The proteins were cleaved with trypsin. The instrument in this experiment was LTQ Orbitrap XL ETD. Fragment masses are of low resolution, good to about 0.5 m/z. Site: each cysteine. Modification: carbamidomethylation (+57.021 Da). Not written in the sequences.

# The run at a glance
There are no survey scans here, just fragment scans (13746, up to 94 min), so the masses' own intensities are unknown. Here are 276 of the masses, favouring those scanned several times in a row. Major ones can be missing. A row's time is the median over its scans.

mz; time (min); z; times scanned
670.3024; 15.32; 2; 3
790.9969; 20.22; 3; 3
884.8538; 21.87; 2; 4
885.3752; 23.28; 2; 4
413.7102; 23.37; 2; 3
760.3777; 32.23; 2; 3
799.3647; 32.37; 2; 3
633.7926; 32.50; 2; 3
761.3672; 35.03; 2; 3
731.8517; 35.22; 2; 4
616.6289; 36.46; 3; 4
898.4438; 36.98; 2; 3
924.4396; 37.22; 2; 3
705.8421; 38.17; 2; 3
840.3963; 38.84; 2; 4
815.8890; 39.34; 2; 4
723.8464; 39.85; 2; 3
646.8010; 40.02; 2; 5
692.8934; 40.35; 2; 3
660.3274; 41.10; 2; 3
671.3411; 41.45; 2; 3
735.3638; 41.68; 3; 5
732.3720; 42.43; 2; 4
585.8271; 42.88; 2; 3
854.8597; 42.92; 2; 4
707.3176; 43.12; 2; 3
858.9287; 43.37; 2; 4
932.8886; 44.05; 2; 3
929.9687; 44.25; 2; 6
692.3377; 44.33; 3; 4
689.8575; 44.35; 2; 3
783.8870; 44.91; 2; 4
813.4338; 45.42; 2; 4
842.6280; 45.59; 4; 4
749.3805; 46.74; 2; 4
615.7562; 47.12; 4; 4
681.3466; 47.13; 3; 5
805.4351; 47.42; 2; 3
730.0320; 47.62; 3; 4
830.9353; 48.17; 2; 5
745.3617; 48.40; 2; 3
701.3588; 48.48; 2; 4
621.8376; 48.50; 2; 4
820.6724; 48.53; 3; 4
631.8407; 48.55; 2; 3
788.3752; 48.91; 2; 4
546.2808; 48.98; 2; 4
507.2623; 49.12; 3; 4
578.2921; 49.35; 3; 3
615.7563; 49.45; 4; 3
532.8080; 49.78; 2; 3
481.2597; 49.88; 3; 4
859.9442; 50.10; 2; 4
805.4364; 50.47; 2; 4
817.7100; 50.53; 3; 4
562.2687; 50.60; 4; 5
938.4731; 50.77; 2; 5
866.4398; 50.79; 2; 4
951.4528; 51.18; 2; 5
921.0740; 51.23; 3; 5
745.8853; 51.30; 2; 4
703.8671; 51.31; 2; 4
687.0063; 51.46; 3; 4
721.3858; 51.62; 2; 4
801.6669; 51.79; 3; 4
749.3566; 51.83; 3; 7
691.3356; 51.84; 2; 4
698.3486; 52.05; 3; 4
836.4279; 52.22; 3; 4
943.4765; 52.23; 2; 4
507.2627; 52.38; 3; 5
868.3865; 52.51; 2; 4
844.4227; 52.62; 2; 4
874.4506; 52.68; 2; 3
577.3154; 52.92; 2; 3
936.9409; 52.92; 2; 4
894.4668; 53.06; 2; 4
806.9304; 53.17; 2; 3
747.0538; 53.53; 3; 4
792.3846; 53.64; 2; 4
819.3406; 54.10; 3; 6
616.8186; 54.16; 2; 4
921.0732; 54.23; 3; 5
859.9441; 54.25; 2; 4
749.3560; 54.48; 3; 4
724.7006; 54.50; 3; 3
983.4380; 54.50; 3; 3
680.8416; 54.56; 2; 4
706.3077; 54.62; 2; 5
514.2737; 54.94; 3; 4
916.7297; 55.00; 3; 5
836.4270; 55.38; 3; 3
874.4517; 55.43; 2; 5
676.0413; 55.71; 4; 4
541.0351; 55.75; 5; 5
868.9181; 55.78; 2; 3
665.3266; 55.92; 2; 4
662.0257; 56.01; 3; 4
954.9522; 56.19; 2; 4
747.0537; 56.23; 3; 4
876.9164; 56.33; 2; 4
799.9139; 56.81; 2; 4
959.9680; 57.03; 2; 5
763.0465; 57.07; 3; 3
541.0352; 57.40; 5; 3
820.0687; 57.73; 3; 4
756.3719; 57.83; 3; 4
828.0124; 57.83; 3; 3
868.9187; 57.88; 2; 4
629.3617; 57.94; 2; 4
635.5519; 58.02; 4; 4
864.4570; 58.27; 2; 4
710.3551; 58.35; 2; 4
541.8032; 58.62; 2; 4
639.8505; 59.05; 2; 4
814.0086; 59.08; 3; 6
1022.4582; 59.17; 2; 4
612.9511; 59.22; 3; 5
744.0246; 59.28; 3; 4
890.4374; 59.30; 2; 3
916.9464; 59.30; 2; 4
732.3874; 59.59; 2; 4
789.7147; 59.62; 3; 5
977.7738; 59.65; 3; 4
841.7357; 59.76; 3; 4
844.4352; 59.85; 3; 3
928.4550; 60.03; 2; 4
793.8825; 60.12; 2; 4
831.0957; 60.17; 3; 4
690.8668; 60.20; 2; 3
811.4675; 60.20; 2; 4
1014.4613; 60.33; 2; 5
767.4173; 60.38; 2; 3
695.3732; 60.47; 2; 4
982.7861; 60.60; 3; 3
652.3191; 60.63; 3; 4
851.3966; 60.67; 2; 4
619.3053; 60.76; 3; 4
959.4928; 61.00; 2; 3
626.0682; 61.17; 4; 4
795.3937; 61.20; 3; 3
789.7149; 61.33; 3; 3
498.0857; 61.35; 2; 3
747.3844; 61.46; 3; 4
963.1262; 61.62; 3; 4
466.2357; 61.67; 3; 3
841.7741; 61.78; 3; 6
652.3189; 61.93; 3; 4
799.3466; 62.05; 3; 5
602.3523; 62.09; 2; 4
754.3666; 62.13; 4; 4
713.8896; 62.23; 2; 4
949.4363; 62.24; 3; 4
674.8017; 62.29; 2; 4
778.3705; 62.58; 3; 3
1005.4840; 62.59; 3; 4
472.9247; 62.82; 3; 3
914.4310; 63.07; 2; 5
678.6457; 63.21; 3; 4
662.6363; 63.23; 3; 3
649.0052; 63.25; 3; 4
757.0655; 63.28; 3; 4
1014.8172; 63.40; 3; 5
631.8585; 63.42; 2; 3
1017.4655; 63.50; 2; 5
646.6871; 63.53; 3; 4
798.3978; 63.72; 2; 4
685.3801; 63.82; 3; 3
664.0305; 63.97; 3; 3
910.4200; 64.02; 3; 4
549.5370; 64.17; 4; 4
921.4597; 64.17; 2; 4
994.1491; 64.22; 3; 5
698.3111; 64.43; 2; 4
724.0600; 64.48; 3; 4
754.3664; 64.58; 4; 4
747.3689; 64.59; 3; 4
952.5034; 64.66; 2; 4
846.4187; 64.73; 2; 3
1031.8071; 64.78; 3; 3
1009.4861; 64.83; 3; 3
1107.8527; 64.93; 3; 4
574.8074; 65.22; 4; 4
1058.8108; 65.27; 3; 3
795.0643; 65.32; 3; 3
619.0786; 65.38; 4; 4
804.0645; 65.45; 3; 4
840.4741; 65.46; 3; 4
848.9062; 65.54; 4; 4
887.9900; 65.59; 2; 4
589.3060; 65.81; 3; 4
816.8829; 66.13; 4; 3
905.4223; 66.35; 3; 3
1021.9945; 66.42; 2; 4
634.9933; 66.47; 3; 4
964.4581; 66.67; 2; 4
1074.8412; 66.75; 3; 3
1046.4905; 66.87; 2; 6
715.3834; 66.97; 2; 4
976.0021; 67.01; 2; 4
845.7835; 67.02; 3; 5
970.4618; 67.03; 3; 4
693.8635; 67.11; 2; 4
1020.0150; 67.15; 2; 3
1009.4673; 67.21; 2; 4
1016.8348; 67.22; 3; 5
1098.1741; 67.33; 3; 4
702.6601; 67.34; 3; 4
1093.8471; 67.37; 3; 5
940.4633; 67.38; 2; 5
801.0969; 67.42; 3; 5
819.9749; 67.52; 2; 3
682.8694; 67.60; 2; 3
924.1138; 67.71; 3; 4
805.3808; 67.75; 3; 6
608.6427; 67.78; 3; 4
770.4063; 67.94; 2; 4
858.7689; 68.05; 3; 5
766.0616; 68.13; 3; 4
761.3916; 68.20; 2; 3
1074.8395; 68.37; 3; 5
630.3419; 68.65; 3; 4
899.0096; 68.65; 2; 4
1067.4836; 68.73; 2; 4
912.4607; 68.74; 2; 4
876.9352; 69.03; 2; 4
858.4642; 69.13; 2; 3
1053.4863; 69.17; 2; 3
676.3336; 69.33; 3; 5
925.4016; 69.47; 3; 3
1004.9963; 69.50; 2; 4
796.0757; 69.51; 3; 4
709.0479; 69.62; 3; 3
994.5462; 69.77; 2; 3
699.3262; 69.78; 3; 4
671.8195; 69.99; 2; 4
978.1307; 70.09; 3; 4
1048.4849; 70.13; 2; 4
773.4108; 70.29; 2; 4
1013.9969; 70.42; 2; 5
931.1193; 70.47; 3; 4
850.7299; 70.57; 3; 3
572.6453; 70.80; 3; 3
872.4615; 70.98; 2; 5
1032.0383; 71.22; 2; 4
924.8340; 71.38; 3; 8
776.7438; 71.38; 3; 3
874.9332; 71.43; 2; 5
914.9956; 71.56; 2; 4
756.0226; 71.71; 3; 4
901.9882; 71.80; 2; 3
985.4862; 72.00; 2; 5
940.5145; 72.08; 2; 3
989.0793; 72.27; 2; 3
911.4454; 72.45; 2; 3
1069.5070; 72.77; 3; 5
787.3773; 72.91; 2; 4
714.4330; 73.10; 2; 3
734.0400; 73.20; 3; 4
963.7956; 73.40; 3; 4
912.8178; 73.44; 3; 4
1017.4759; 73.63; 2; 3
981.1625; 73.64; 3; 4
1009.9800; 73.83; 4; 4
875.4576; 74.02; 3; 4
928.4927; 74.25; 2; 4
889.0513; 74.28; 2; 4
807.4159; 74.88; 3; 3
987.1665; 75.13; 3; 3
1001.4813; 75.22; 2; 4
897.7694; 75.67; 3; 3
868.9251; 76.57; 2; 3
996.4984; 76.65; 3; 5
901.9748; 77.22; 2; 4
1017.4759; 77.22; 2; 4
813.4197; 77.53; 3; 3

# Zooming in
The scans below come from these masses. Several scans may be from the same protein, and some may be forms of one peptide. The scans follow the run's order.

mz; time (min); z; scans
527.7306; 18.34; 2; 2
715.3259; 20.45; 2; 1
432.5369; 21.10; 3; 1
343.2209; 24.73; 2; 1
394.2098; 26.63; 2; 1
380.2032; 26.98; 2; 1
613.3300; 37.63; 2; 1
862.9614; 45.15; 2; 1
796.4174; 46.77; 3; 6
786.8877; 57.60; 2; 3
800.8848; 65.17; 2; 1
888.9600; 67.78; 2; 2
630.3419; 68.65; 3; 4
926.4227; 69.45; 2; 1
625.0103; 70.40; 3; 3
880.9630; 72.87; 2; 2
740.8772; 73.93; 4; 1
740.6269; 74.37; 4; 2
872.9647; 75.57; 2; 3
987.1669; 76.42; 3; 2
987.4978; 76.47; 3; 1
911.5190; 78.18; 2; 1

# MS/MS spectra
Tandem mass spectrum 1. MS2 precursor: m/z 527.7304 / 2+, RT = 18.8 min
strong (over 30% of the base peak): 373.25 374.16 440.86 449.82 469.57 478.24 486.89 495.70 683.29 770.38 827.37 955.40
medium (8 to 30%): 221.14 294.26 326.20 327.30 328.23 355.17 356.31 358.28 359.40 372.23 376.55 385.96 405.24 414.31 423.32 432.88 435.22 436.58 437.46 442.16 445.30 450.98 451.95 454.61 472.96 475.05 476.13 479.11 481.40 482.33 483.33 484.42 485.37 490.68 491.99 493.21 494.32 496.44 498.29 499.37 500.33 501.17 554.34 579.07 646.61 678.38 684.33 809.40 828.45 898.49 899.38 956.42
Annotation:
ion	m/z
y2	294.26
y3	423.32
y4	554.34
y5	683.29
y6	770.38
y7	827.37
y7^2+	414.31
y8	898.49
y8^2+	449.82
y9	955.40
y9^2+	478.24
b5	372.23
b6	501.17
y7-H2O	809.40
b6-H2O	483.33
y3-H2O or y7-H2O^2+	405.24
y5 iso1	684.33
y7 iso1	828.45
y8 iso1	899.38
y9 iso1	956.42
Top hit: VGAGSEMEM[+15.9949]K (confidence 98%)

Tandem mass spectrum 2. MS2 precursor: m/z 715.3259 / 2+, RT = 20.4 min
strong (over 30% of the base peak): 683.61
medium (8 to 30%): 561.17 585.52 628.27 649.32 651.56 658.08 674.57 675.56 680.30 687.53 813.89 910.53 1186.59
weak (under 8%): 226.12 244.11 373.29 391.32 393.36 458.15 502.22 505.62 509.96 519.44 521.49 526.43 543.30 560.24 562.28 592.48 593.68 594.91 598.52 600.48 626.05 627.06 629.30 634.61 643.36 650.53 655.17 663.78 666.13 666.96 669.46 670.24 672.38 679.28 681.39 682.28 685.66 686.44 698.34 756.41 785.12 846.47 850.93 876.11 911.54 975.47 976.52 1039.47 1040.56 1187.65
Annotation:
ion	m/z
y3	393.36
y4	521.49
y5	592.48
y6	649.32
y8	910.53
y9	1039.47
y10	1186.59
y11^2+	658.08
b2	244.11
b3	391.32
b2-H2O	226.12
b3-H2O	373.29
b4-H2O	502.22
y8 iso1	911.54
y10 iso1	1187.65
Top hit: DKFENM[+15.9949]GAQM[+15.9949]VK (confidence 90%)

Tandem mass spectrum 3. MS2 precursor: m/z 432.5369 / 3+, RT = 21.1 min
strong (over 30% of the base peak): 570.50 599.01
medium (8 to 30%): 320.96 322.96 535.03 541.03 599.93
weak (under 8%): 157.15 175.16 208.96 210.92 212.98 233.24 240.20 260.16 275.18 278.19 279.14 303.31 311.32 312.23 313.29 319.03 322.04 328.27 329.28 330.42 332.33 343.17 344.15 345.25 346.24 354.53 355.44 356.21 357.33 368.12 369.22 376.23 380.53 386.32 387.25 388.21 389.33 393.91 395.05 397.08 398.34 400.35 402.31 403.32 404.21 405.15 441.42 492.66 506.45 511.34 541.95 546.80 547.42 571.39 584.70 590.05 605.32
Compared with scan 1, the neutral mass is about 241.14 Da heavier. Moved by the same mass, divided by the ion's charge: that scan's y7^2+ to 535.03 (y9^2+ here), y8^2+ to 570.50 (y10^2+ here), y9^2+ to 599.01 (y11^2+ here).
Annotation:
ion	m/z
y3	404.21
y9^2+	535.03
y10^2+	570.50
y11^2+	599.01
b2	157.15
Top hit: VGAGSEMEMKEK (confidence 99%)

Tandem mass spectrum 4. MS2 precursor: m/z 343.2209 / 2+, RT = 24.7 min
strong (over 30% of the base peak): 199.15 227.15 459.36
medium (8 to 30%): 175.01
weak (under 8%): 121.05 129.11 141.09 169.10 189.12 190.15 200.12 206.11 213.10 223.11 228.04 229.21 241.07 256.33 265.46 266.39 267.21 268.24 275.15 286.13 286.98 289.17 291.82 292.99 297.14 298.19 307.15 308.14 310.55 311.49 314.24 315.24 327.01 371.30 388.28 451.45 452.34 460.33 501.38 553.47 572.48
Annotation:
ion	m/z
y1	175.01
y4	388.28
y5	459.36
b2	227.15
b3	298.19
a2	199.15
y5 iso1	460.33
Top hit: ILAAAAR (confidence 60%)

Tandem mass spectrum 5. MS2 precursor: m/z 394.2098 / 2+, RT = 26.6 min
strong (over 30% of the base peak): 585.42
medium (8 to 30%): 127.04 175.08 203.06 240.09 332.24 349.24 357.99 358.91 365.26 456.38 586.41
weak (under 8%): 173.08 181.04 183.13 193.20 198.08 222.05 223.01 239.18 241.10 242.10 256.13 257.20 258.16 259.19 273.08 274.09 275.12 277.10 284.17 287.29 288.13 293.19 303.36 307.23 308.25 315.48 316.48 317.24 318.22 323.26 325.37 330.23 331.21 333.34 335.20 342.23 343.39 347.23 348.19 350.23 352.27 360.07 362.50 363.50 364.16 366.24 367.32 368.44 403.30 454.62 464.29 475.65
Annotation:
ion	m/z
y4	456.38
y5	585.42
y6^2+	358.91
b2	203.06
b3	332.24
b4	403.30
a2 or y1	175.08
y5 iso1	586.41
Top hit: AMEAPIR (confidence 99%)

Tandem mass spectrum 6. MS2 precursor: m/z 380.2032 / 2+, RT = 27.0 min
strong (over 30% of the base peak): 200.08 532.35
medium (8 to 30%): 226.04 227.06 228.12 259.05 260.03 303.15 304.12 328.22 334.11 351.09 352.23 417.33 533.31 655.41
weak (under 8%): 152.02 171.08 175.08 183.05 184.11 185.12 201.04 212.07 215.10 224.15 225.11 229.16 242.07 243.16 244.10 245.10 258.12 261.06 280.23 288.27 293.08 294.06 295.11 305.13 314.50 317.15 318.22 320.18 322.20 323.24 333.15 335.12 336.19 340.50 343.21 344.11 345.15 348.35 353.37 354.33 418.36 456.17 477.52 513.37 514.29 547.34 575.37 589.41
Annotation:
ion	m/z
y3	417.33
y4	532.35
y5	589.41
b2	171.08
b3	228.12
b4	343.21
y4-H2O	514.29
a3	200.08
y3 iso1	418.36
y4 iso1	533.31
Top hit: GIGDIER (confidence 55%); else AGDVIER (confidence 25%); else DAGVLER (confidence 10%)
The evidence is split between these peptides.

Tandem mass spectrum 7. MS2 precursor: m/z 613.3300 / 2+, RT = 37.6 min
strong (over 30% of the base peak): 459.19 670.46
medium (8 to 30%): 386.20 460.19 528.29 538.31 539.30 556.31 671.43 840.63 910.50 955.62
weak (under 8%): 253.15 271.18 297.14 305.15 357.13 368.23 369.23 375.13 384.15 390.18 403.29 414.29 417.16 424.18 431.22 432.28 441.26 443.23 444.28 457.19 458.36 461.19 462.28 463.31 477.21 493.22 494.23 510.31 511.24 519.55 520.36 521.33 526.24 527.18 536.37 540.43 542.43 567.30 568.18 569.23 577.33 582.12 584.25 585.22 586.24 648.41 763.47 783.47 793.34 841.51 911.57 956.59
Annotation:
ion	m/z
y3	403.29
y6	670.46
y7	783.47
y8	840.63
y9	955.62
b2	271.18
b3	386.20
b4	443.23
b5	556.31
b2-H2O	253.15
b3-H2O	368.23
b5-H2O	538.31
a5	528.29
y6 iso1	671.43
y8 iso1	841.51
y9 iso1	956.59
Top hit: [+27.9949]-NKDGIPAVVER (confidence 85%)

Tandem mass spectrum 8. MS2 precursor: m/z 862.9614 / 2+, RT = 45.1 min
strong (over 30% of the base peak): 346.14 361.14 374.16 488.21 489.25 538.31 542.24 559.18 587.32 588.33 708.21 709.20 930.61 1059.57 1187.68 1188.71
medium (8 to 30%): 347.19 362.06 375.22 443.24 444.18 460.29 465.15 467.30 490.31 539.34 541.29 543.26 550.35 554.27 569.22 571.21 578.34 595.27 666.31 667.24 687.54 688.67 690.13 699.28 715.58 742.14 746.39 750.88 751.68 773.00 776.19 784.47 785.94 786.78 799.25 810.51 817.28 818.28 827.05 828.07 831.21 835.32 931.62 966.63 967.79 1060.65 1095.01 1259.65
Annotation:
ion	m/z
y3	374.16
y6	687.54
y9	930.61
y10	1059.57
y12	1187.68
y15^2+	715.58
y16^2+	750.88
b5	467.30
b6	538.31
b7	595.27
b8	666.31
b7-NH3	578.34
b10-NH3	835.32
b6 iso1	539.34
y9 iso1	931.62
y10 iso1	1060.65
y12 iso1	1188.71
Top hit: [-17.0265]-QIAGNAGAEGSVVVDKVK (confidence 99%)

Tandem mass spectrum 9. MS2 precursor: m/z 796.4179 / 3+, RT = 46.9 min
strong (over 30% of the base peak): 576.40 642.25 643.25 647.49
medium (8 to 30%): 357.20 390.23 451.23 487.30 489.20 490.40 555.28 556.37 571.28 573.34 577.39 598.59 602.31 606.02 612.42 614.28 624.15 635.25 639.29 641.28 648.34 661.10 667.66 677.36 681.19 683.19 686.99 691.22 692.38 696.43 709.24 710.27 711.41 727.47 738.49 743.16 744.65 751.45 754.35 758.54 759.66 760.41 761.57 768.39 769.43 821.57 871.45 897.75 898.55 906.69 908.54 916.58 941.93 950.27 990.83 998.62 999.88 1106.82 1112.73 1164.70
Annotation:
ion	m/z
y3	390.23
y4	489.20
y5	576.40
y6	647.49
b5	555.28
b9	998.62
b10^2+	556.37
b11^2+	606.02
b14^2+	727.47
b18^2+	906.69
b19^2+	950.27
b20^2+	999.88
y6 iso1	648.34
Top hit: VVIDKENTVIVDGAGTEASVNTR (confidence 99%)

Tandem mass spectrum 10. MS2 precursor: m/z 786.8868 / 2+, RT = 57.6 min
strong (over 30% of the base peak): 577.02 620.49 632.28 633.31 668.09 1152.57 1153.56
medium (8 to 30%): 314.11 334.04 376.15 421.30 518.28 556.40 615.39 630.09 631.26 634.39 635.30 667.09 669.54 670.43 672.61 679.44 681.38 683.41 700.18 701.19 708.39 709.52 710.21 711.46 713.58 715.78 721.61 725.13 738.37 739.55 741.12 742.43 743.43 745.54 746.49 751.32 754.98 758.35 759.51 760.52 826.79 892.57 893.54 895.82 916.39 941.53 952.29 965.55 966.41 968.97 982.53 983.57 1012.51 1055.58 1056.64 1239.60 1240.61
Annotation:
ion	m/z
y5	632.28
y6	745.54
y7	892.57
y9	1152.57
y9^2+	577.02
y10	1239.60
y10^2+	620.49
b3	334.04
b4	421.30
b6	681.38
b8	941.53
y5-NH3	615.39
y11-H2O^2+	668.09
y4 or b5	518.28
y8 or b9	1055.58
y9 iso1	1153.56
y10 iso1	1240.61
Top hit: GYLSPYFINNQEK (confidence 99%)

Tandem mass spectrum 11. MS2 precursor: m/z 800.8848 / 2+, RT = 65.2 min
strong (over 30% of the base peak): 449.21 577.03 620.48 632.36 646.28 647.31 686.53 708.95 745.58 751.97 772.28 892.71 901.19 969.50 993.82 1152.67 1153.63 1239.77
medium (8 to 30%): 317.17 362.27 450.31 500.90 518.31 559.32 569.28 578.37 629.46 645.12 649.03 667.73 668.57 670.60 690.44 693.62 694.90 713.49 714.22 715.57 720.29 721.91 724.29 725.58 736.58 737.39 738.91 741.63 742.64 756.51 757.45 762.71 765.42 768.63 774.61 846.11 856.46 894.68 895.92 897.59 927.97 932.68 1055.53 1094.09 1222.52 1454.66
Annotation: nothing assigned
Top hit: no confident match

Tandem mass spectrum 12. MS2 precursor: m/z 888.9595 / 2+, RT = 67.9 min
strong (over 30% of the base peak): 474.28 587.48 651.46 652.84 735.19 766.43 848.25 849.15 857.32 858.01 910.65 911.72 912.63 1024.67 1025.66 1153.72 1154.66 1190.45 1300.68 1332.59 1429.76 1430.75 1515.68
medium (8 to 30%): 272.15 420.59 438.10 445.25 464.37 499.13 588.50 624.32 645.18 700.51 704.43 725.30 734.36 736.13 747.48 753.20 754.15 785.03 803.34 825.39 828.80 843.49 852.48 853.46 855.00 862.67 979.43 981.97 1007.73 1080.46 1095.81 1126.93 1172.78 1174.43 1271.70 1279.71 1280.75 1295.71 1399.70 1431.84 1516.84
Annotation:
ion	m/z
y4	474.28
y5	587.48
y6	700.51
y8	910.65
y9	1024.67
y10	1153.72
y11	1300.68
y12	1429.76
b5	624.32
b6	753.20
b10	1190.45
b13	1515.68
b6-H2O	735.19
b12-NH3	1399.70
a6	725.30
y5 iso1	588.50
b6-H2O iso1	736.13
y9 iso1	1025.66
y10 iso1	1154.66
y12 iso1	1430.75
b13 iso1	1516.84
Top hit: M[+15.9949]TVEM[+15.9949]ENPLILLVDK (confidence 99%)

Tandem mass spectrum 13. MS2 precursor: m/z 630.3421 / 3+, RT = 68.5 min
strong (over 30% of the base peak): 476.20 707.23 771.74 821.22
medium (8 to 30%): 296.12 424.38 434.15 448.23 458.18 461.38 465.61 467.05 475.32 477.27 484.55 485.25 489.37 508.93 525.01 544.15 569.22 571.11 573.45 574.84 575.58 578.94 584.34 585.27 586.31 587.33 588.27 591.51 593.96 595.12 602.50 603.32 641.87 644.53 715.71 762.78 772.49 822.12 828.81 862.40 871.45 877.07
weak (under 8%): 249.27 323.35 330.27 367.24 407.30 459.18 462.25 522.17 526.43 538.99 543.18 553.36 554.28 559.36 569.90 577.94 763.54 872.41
Annotation:
ion	m/z
y4	489.37
y5	602.50
y6	715.71
y7	828.81
y12^2+	707.23
y13^2+	771.74
y14^2+	821.22
b2	249.27
b11^2+	644.53
b3-H2O	330.27
Top hit: M[+15.9949]TVEMENPLILLVDKK (confidence 99%)

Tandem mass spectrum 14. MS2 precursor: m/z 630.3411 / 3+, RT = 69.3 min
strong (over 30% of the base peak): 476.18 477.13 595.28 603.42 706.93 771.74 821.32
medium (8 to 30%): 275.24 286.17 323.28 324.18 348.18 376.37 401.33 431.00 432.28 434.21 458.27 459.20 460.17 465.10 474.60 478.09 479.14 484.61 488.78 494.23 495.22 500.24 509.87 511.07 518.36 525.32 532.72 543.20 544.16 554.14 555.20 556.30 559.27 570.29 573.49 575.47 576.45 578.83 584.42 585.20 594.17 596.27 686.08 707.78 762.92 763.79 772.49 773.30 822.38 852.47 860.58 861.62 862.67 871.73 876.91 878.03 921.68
The same precursor as scan 13. Shared peaks include that scan's y12^2+, y13^2+ and y14^2+.
Annotation:
ion	m/z
y2	275.24
y12^2+	706.93
y13^2+	771.74
y14^2+	821.32
y15^2+	871.73
b3	348.18
b4	477.13
y5-H2O	584.42
b4-H2O	459.20
b4 iso1	478.09
Top hit: M[+15.9949]TVEMENPLILLVDKK (confidence 90%)

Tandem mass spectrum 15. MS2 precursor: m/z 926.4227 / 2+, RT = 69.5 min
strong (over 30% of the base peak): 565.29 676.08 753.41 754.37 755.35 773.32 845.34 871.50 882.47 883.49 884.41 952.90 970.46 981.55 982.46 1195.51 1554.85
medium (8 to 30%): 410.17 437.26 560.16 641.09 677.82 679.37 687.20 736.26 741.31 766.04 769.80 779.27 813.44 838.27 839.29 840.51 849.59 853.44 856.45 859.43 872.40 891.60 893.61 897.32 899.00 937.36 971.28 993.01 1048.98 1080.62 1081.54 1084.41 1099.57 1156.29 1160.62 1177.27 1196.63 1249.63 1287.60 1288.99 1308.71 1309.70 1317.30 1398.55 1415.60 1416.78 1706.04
Annotation:
ion	m/z
y3	437.26
y4	565.29
y6	753.41
y7	882.47
y8	981.55
y9	1080.62
y10	1195.51
y11	1308.71
b8	871.50
b9	970.46
b10	1099.57
b12	1287.60
b13	1415.60
y5-NH3	679.37
y6-NH3	736.26
b8-H2O	853.44
b10-H2O	1081.54
b13-NH3	1398.55
y6 iso1	754.37
b8 iso1	872.40
y7 iso1	883.49
b9 iso1	971.28
y8 iso1	982.46
y10 iso1	1196.63
y11 iso1	1309.70
b13 iso1	1416.78
Top hit: GLEDELDVVEGMQFDR (confidence 99%)

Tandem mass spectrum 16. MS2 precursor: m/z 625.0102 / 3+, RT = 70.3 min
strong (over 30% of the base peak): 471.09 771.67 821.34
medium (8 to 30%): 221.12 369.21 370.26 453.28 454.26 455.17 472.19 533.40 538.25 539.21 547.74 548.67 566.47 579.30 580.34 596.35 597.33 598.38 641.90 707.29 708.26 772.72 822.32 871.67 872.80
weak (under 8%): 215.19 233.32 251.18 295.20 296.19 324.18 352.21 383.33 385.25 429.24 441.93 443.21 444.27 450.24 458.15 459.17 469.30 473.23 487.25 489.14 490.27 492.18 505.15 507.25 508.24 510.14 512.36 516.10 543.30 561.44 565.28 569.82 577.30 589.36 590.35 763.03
Relative to scan 14, this peptide measures about 15.99 Da lighter. Shared peaks include scan 14's y12^2+, y13^2+, y14^2+ and y15^2+.
Annotation:
ion	m/z
y8^2+	471.09
y12^2+	707.29
y13^2+	771.67
y14^2+	821.34
y14^3+	547.74
y15^2+	871.67
b4-H2O	443.21
Top hit: MTVEMENPLILLVDKK (confidence 90%)

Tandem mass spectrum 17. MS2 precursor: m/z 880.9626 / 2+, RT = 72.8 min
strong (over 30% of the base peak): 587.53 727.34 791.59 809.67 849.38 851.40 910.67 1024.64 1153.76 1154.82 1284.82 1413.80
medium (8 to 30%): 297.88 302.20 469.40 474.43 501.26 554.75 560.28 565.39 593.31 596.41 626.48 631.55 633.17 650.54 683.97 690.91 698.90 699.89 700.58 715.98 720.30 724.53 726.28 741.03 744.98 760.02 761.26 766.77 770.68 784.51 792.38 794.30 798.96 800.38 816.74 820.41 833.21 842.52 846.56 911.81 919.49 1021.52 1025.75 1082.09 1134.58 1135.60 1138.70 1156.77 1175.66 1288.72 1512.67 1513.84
Relative to scan 12, the neutral mass is about 15.99 Da lighter. Shared peaks include scan 12's y4, y5, y6, y8, y9 and y10. Moved by the same mass: that scan's y11 to 1284.82, y12 to 1413.80.
Annotation:
ion	m/z
y4	474.43
y5	587.53
y6	700.58
y8	910.67
y9	1024.64
y10	1153.76
y11	1284.82
y12	1413.80
b7	851.40
y9 iso1	1025.75
Top hit: M[+15.9949]TVEMENPLILLVDK (confidence 99%)

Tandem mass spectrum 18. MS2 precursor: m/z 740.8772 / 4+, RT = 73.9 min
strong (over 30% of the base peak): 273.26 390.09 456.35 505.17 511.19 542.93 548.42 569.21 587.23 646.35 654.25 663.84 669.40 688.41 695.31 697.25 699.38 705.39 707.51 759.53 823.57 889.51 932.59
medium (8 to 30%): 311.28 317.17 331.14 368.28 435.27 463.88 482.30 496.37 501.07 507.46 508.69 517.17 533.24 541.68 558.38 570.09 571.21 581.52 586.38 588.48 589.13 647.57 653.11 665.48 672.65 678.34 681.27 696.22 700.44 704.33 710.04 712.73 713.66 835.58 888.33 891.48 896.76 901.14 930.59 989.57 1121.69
Annotation:
ion	m/z
y3	317.17
y5	533.24
y6	646.35
y7	759.53
y14^2+	707.51
b6	586.38
a6	558.38
Top hit: EVASQANDQAGDGTTTATVLAQAIISEGLK via the M+1 peak (confidence 60%)

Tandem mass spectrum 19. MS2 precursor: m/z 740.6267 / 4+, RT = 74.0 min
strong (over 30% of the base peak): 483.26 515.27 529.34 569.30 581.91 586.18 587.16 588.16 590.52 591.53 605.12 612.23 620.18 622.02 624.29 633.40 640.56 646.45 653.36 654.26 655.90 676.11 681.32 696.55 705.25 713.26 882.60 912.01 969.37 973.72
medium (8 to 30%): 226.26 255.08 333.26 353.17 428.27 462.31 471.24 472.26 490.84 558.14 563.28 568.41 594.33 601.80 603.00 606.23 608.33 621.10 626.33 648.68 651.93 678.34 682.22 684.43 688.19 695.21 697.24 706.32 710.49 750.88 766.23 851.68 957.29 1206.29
Annotation:
ion	m/z
y6	646.45
y20^2+	973.72
b5	515.27
b6	586.18
y4-H2O	428.27
b6-H2O	568.41
Top hit: EVASQANDQAGDGTTTATVLAQAIISEGLK (confidence 60%)

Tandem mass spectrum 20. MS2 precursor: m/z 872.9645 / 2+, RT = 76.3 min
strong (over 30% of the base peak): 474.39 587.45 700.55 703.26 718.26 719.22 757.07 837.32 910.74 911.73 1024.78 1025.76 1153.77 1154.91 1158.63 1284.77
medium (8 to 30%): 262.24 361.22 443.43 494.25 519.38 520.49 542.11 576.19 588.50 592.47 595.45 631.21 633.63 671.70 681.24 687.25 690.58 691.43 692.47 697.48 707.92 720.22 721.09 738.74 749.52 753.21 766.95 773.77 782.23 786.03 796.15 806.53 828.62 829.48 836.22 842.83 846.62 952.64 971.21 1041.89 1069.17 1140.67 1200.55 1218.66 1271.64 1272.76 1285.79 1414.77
Compared with scan 17, this peptide measures about 16.00 Da lighter. Shared peaks include scan 17's y4, y5, y6, y8, y9, y10 and y11.
Annotation:
ion	m/z
y2	262.24
y3	361.22
y4	474.39
y5	587.45
y6	700.55
y8	910.74
y9	1024.78
y10	1153.77
y11	1284.77
y13^2+	757.07
b5	592.47
b10	1158.63
b11	1271.64
b6-H2O	703.26
b10-H2O	1140.67
y5 iso1	588.50
y8 iso1	911.73
y9 iso1	1025.76
y10 iso1	1154.91
b11 iso1	1272.76
y11 iso1	1285.79
Top hit: MTVEMENPLILLVDK (confidence 99%)

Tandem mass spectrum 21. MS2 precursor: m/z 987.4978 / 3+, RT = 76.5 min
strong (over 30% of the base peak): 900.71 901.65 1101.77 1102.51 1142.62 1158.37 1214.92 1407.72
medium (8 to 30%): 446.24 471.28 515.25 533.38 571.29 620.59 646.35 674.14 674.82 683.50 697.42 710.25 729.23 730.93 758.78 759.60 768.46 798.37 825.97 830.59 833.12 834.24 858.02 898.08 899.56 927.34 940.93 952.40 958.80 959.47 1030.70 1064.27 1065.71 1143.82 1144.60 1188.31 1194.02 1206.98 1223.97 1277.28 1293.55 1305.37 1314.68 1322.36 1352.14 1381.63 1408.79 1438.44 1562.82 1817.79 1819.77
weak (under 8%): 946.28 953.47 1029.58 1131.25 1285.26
Annotation:
ion	m/z
y4	446.24
y5	533.38
y6	646.35
y7	759.60
y8	830.59
y9	959.47
y10	1030.70
y15^2+	758.78
y23^2+	1131.25
y24^2+	1188.31
y25^2+	1223.97
b5	515.25
b19	1817.79
b23^2+	1101.77
b24^2+	1158.37
b25^2+	1214.92
b29^2+	1407.72
b8-NH3	798.37
b19-H2O^2+	900.71
Top hit: EVASQANDQAGDGTTTATVLAQ[+0.9840]AIISEGLK (confidence 35%); else EVASQAN[+0.9840]DQAGDGTTTATVLAQAIISEGLK (confidence 30%); else EVASQANDQ[+0.9840]AGDGTTTATVLAQAIISEGLK (confidence 15%)
Localization is not certain.

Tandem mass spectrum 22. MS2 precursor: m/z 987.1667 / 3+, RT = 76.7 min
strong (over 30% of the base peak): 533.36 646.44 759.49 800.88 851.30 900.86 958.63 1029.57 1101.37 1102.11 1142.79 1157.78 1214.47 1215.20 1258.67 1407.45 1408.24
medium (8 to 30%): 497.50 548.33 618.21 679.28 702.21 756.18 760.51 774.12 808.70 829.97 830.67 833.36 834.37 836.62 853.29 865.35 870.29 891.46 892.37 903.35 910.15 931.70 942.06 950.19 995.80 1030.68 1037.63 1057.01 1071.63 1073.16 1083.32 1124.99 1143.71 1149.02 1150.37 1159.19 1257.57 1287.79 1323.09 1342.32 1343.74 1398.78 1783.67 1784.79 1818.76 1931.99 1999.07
Annotation:
ion	m/z
y5	533.36
y6	646.44
y7	759.49
y8	830.67
y9	958.63
y10	1029.57
y11	1142.79
y16^2+	808.70
y22^2+	1073.16
b11	1071.63
b16^2+	774.12
b23^2+	1101.37
b24^2+	1157.78
b25^2+	1214.47
b26^2+	1257.57
b29^2+	1407.45
y7 iso1	760.51
y10 iso1	1030.68
y11 iso1	1143.71
Top hit: EVASQANDQAGDGTTTATVLAQAIISEGLK (confidence 90%)

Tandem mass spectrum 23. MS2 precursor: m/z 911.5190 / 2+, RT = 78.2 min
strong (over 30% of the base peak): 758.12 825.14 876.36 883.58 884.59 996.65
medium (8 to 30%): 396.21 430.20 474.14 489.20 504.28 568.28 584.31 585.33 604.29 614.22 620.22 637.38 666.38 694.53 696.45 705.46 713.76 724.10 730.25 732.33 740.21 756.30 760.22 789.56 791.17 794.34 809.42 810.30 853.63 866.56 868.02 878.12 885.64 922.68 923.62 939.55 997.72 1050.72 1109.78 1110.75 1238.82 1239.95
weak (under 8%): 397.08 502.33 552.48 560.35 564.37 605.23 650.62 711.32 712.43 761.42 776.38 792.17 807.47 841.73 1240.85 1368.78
Annotation:
ion	m/z
y5	560.35
y8	883.58
y9	996.65
y10	1109.78
y11	1238.82
b5	584.31
b8	939.55
y8-NH3	866.56
b6-NH3	696.45
b7-NH3	809.42
y9 iso1	997.72
y11 iso1	1239.95
Top hit: IDNLQELLPILENVAK (confidence 90%)

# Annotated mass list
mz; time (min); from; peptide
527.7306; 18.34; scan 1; VGAGSEMEM[+15.9949]K
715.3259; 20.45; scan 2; DKFENM[+15.9949]GAQM[+15.9949]VK
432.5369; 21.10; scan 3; VGAGSEMEMKEK
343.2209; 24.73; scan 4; ILAAAAR (uncertain)
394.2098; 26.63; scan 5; AMEAPIR
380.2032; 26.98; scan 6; GIGDIER (uncertain)
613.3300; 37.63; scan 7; [+27.9949]-NKDGIPAVVER
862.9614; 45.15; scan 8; [-17.0265]-QIAGNAGAEGSVVVDKVK
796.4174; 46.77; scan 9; VVIDKENTVIVDGAGTEASVNTR
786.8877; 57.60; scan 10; GYLSPYFINNQEK
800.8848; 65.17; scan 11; unknown
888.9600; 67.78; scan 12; M[+15.9949]TVEM[+15.9949]ENPLILLVDK
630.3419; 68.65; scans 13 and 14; M[+15.9949]TVEMENPLILLVDKK
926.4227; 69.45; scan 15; GLEDELDVVEGMQFDR
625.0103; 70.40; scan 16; MTVEMENPLILLVDKK
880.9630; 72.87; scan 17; M[+15.9949]TVEMENPLILLVDK
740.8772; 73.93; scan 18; EVASQANDQAGDGTTTATVLAQAIISEGLK via the M+1 peak (uncertain)
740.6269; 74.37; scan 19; EVASQANDQAGDGTTTATVLAQAIISEGLK (uncertain)
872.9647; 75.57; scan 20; MTVEMENPLILLVDK
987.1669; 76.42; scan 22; EVASQANDQAGDGTTTATVLAQAIISEGLK
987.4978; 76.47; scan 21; EVASQANDQAGDGTTTATVLAQ[+0.9840]AIISEGLK (site uncertain)
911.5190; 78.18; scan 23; IDNLQELLPILENVAK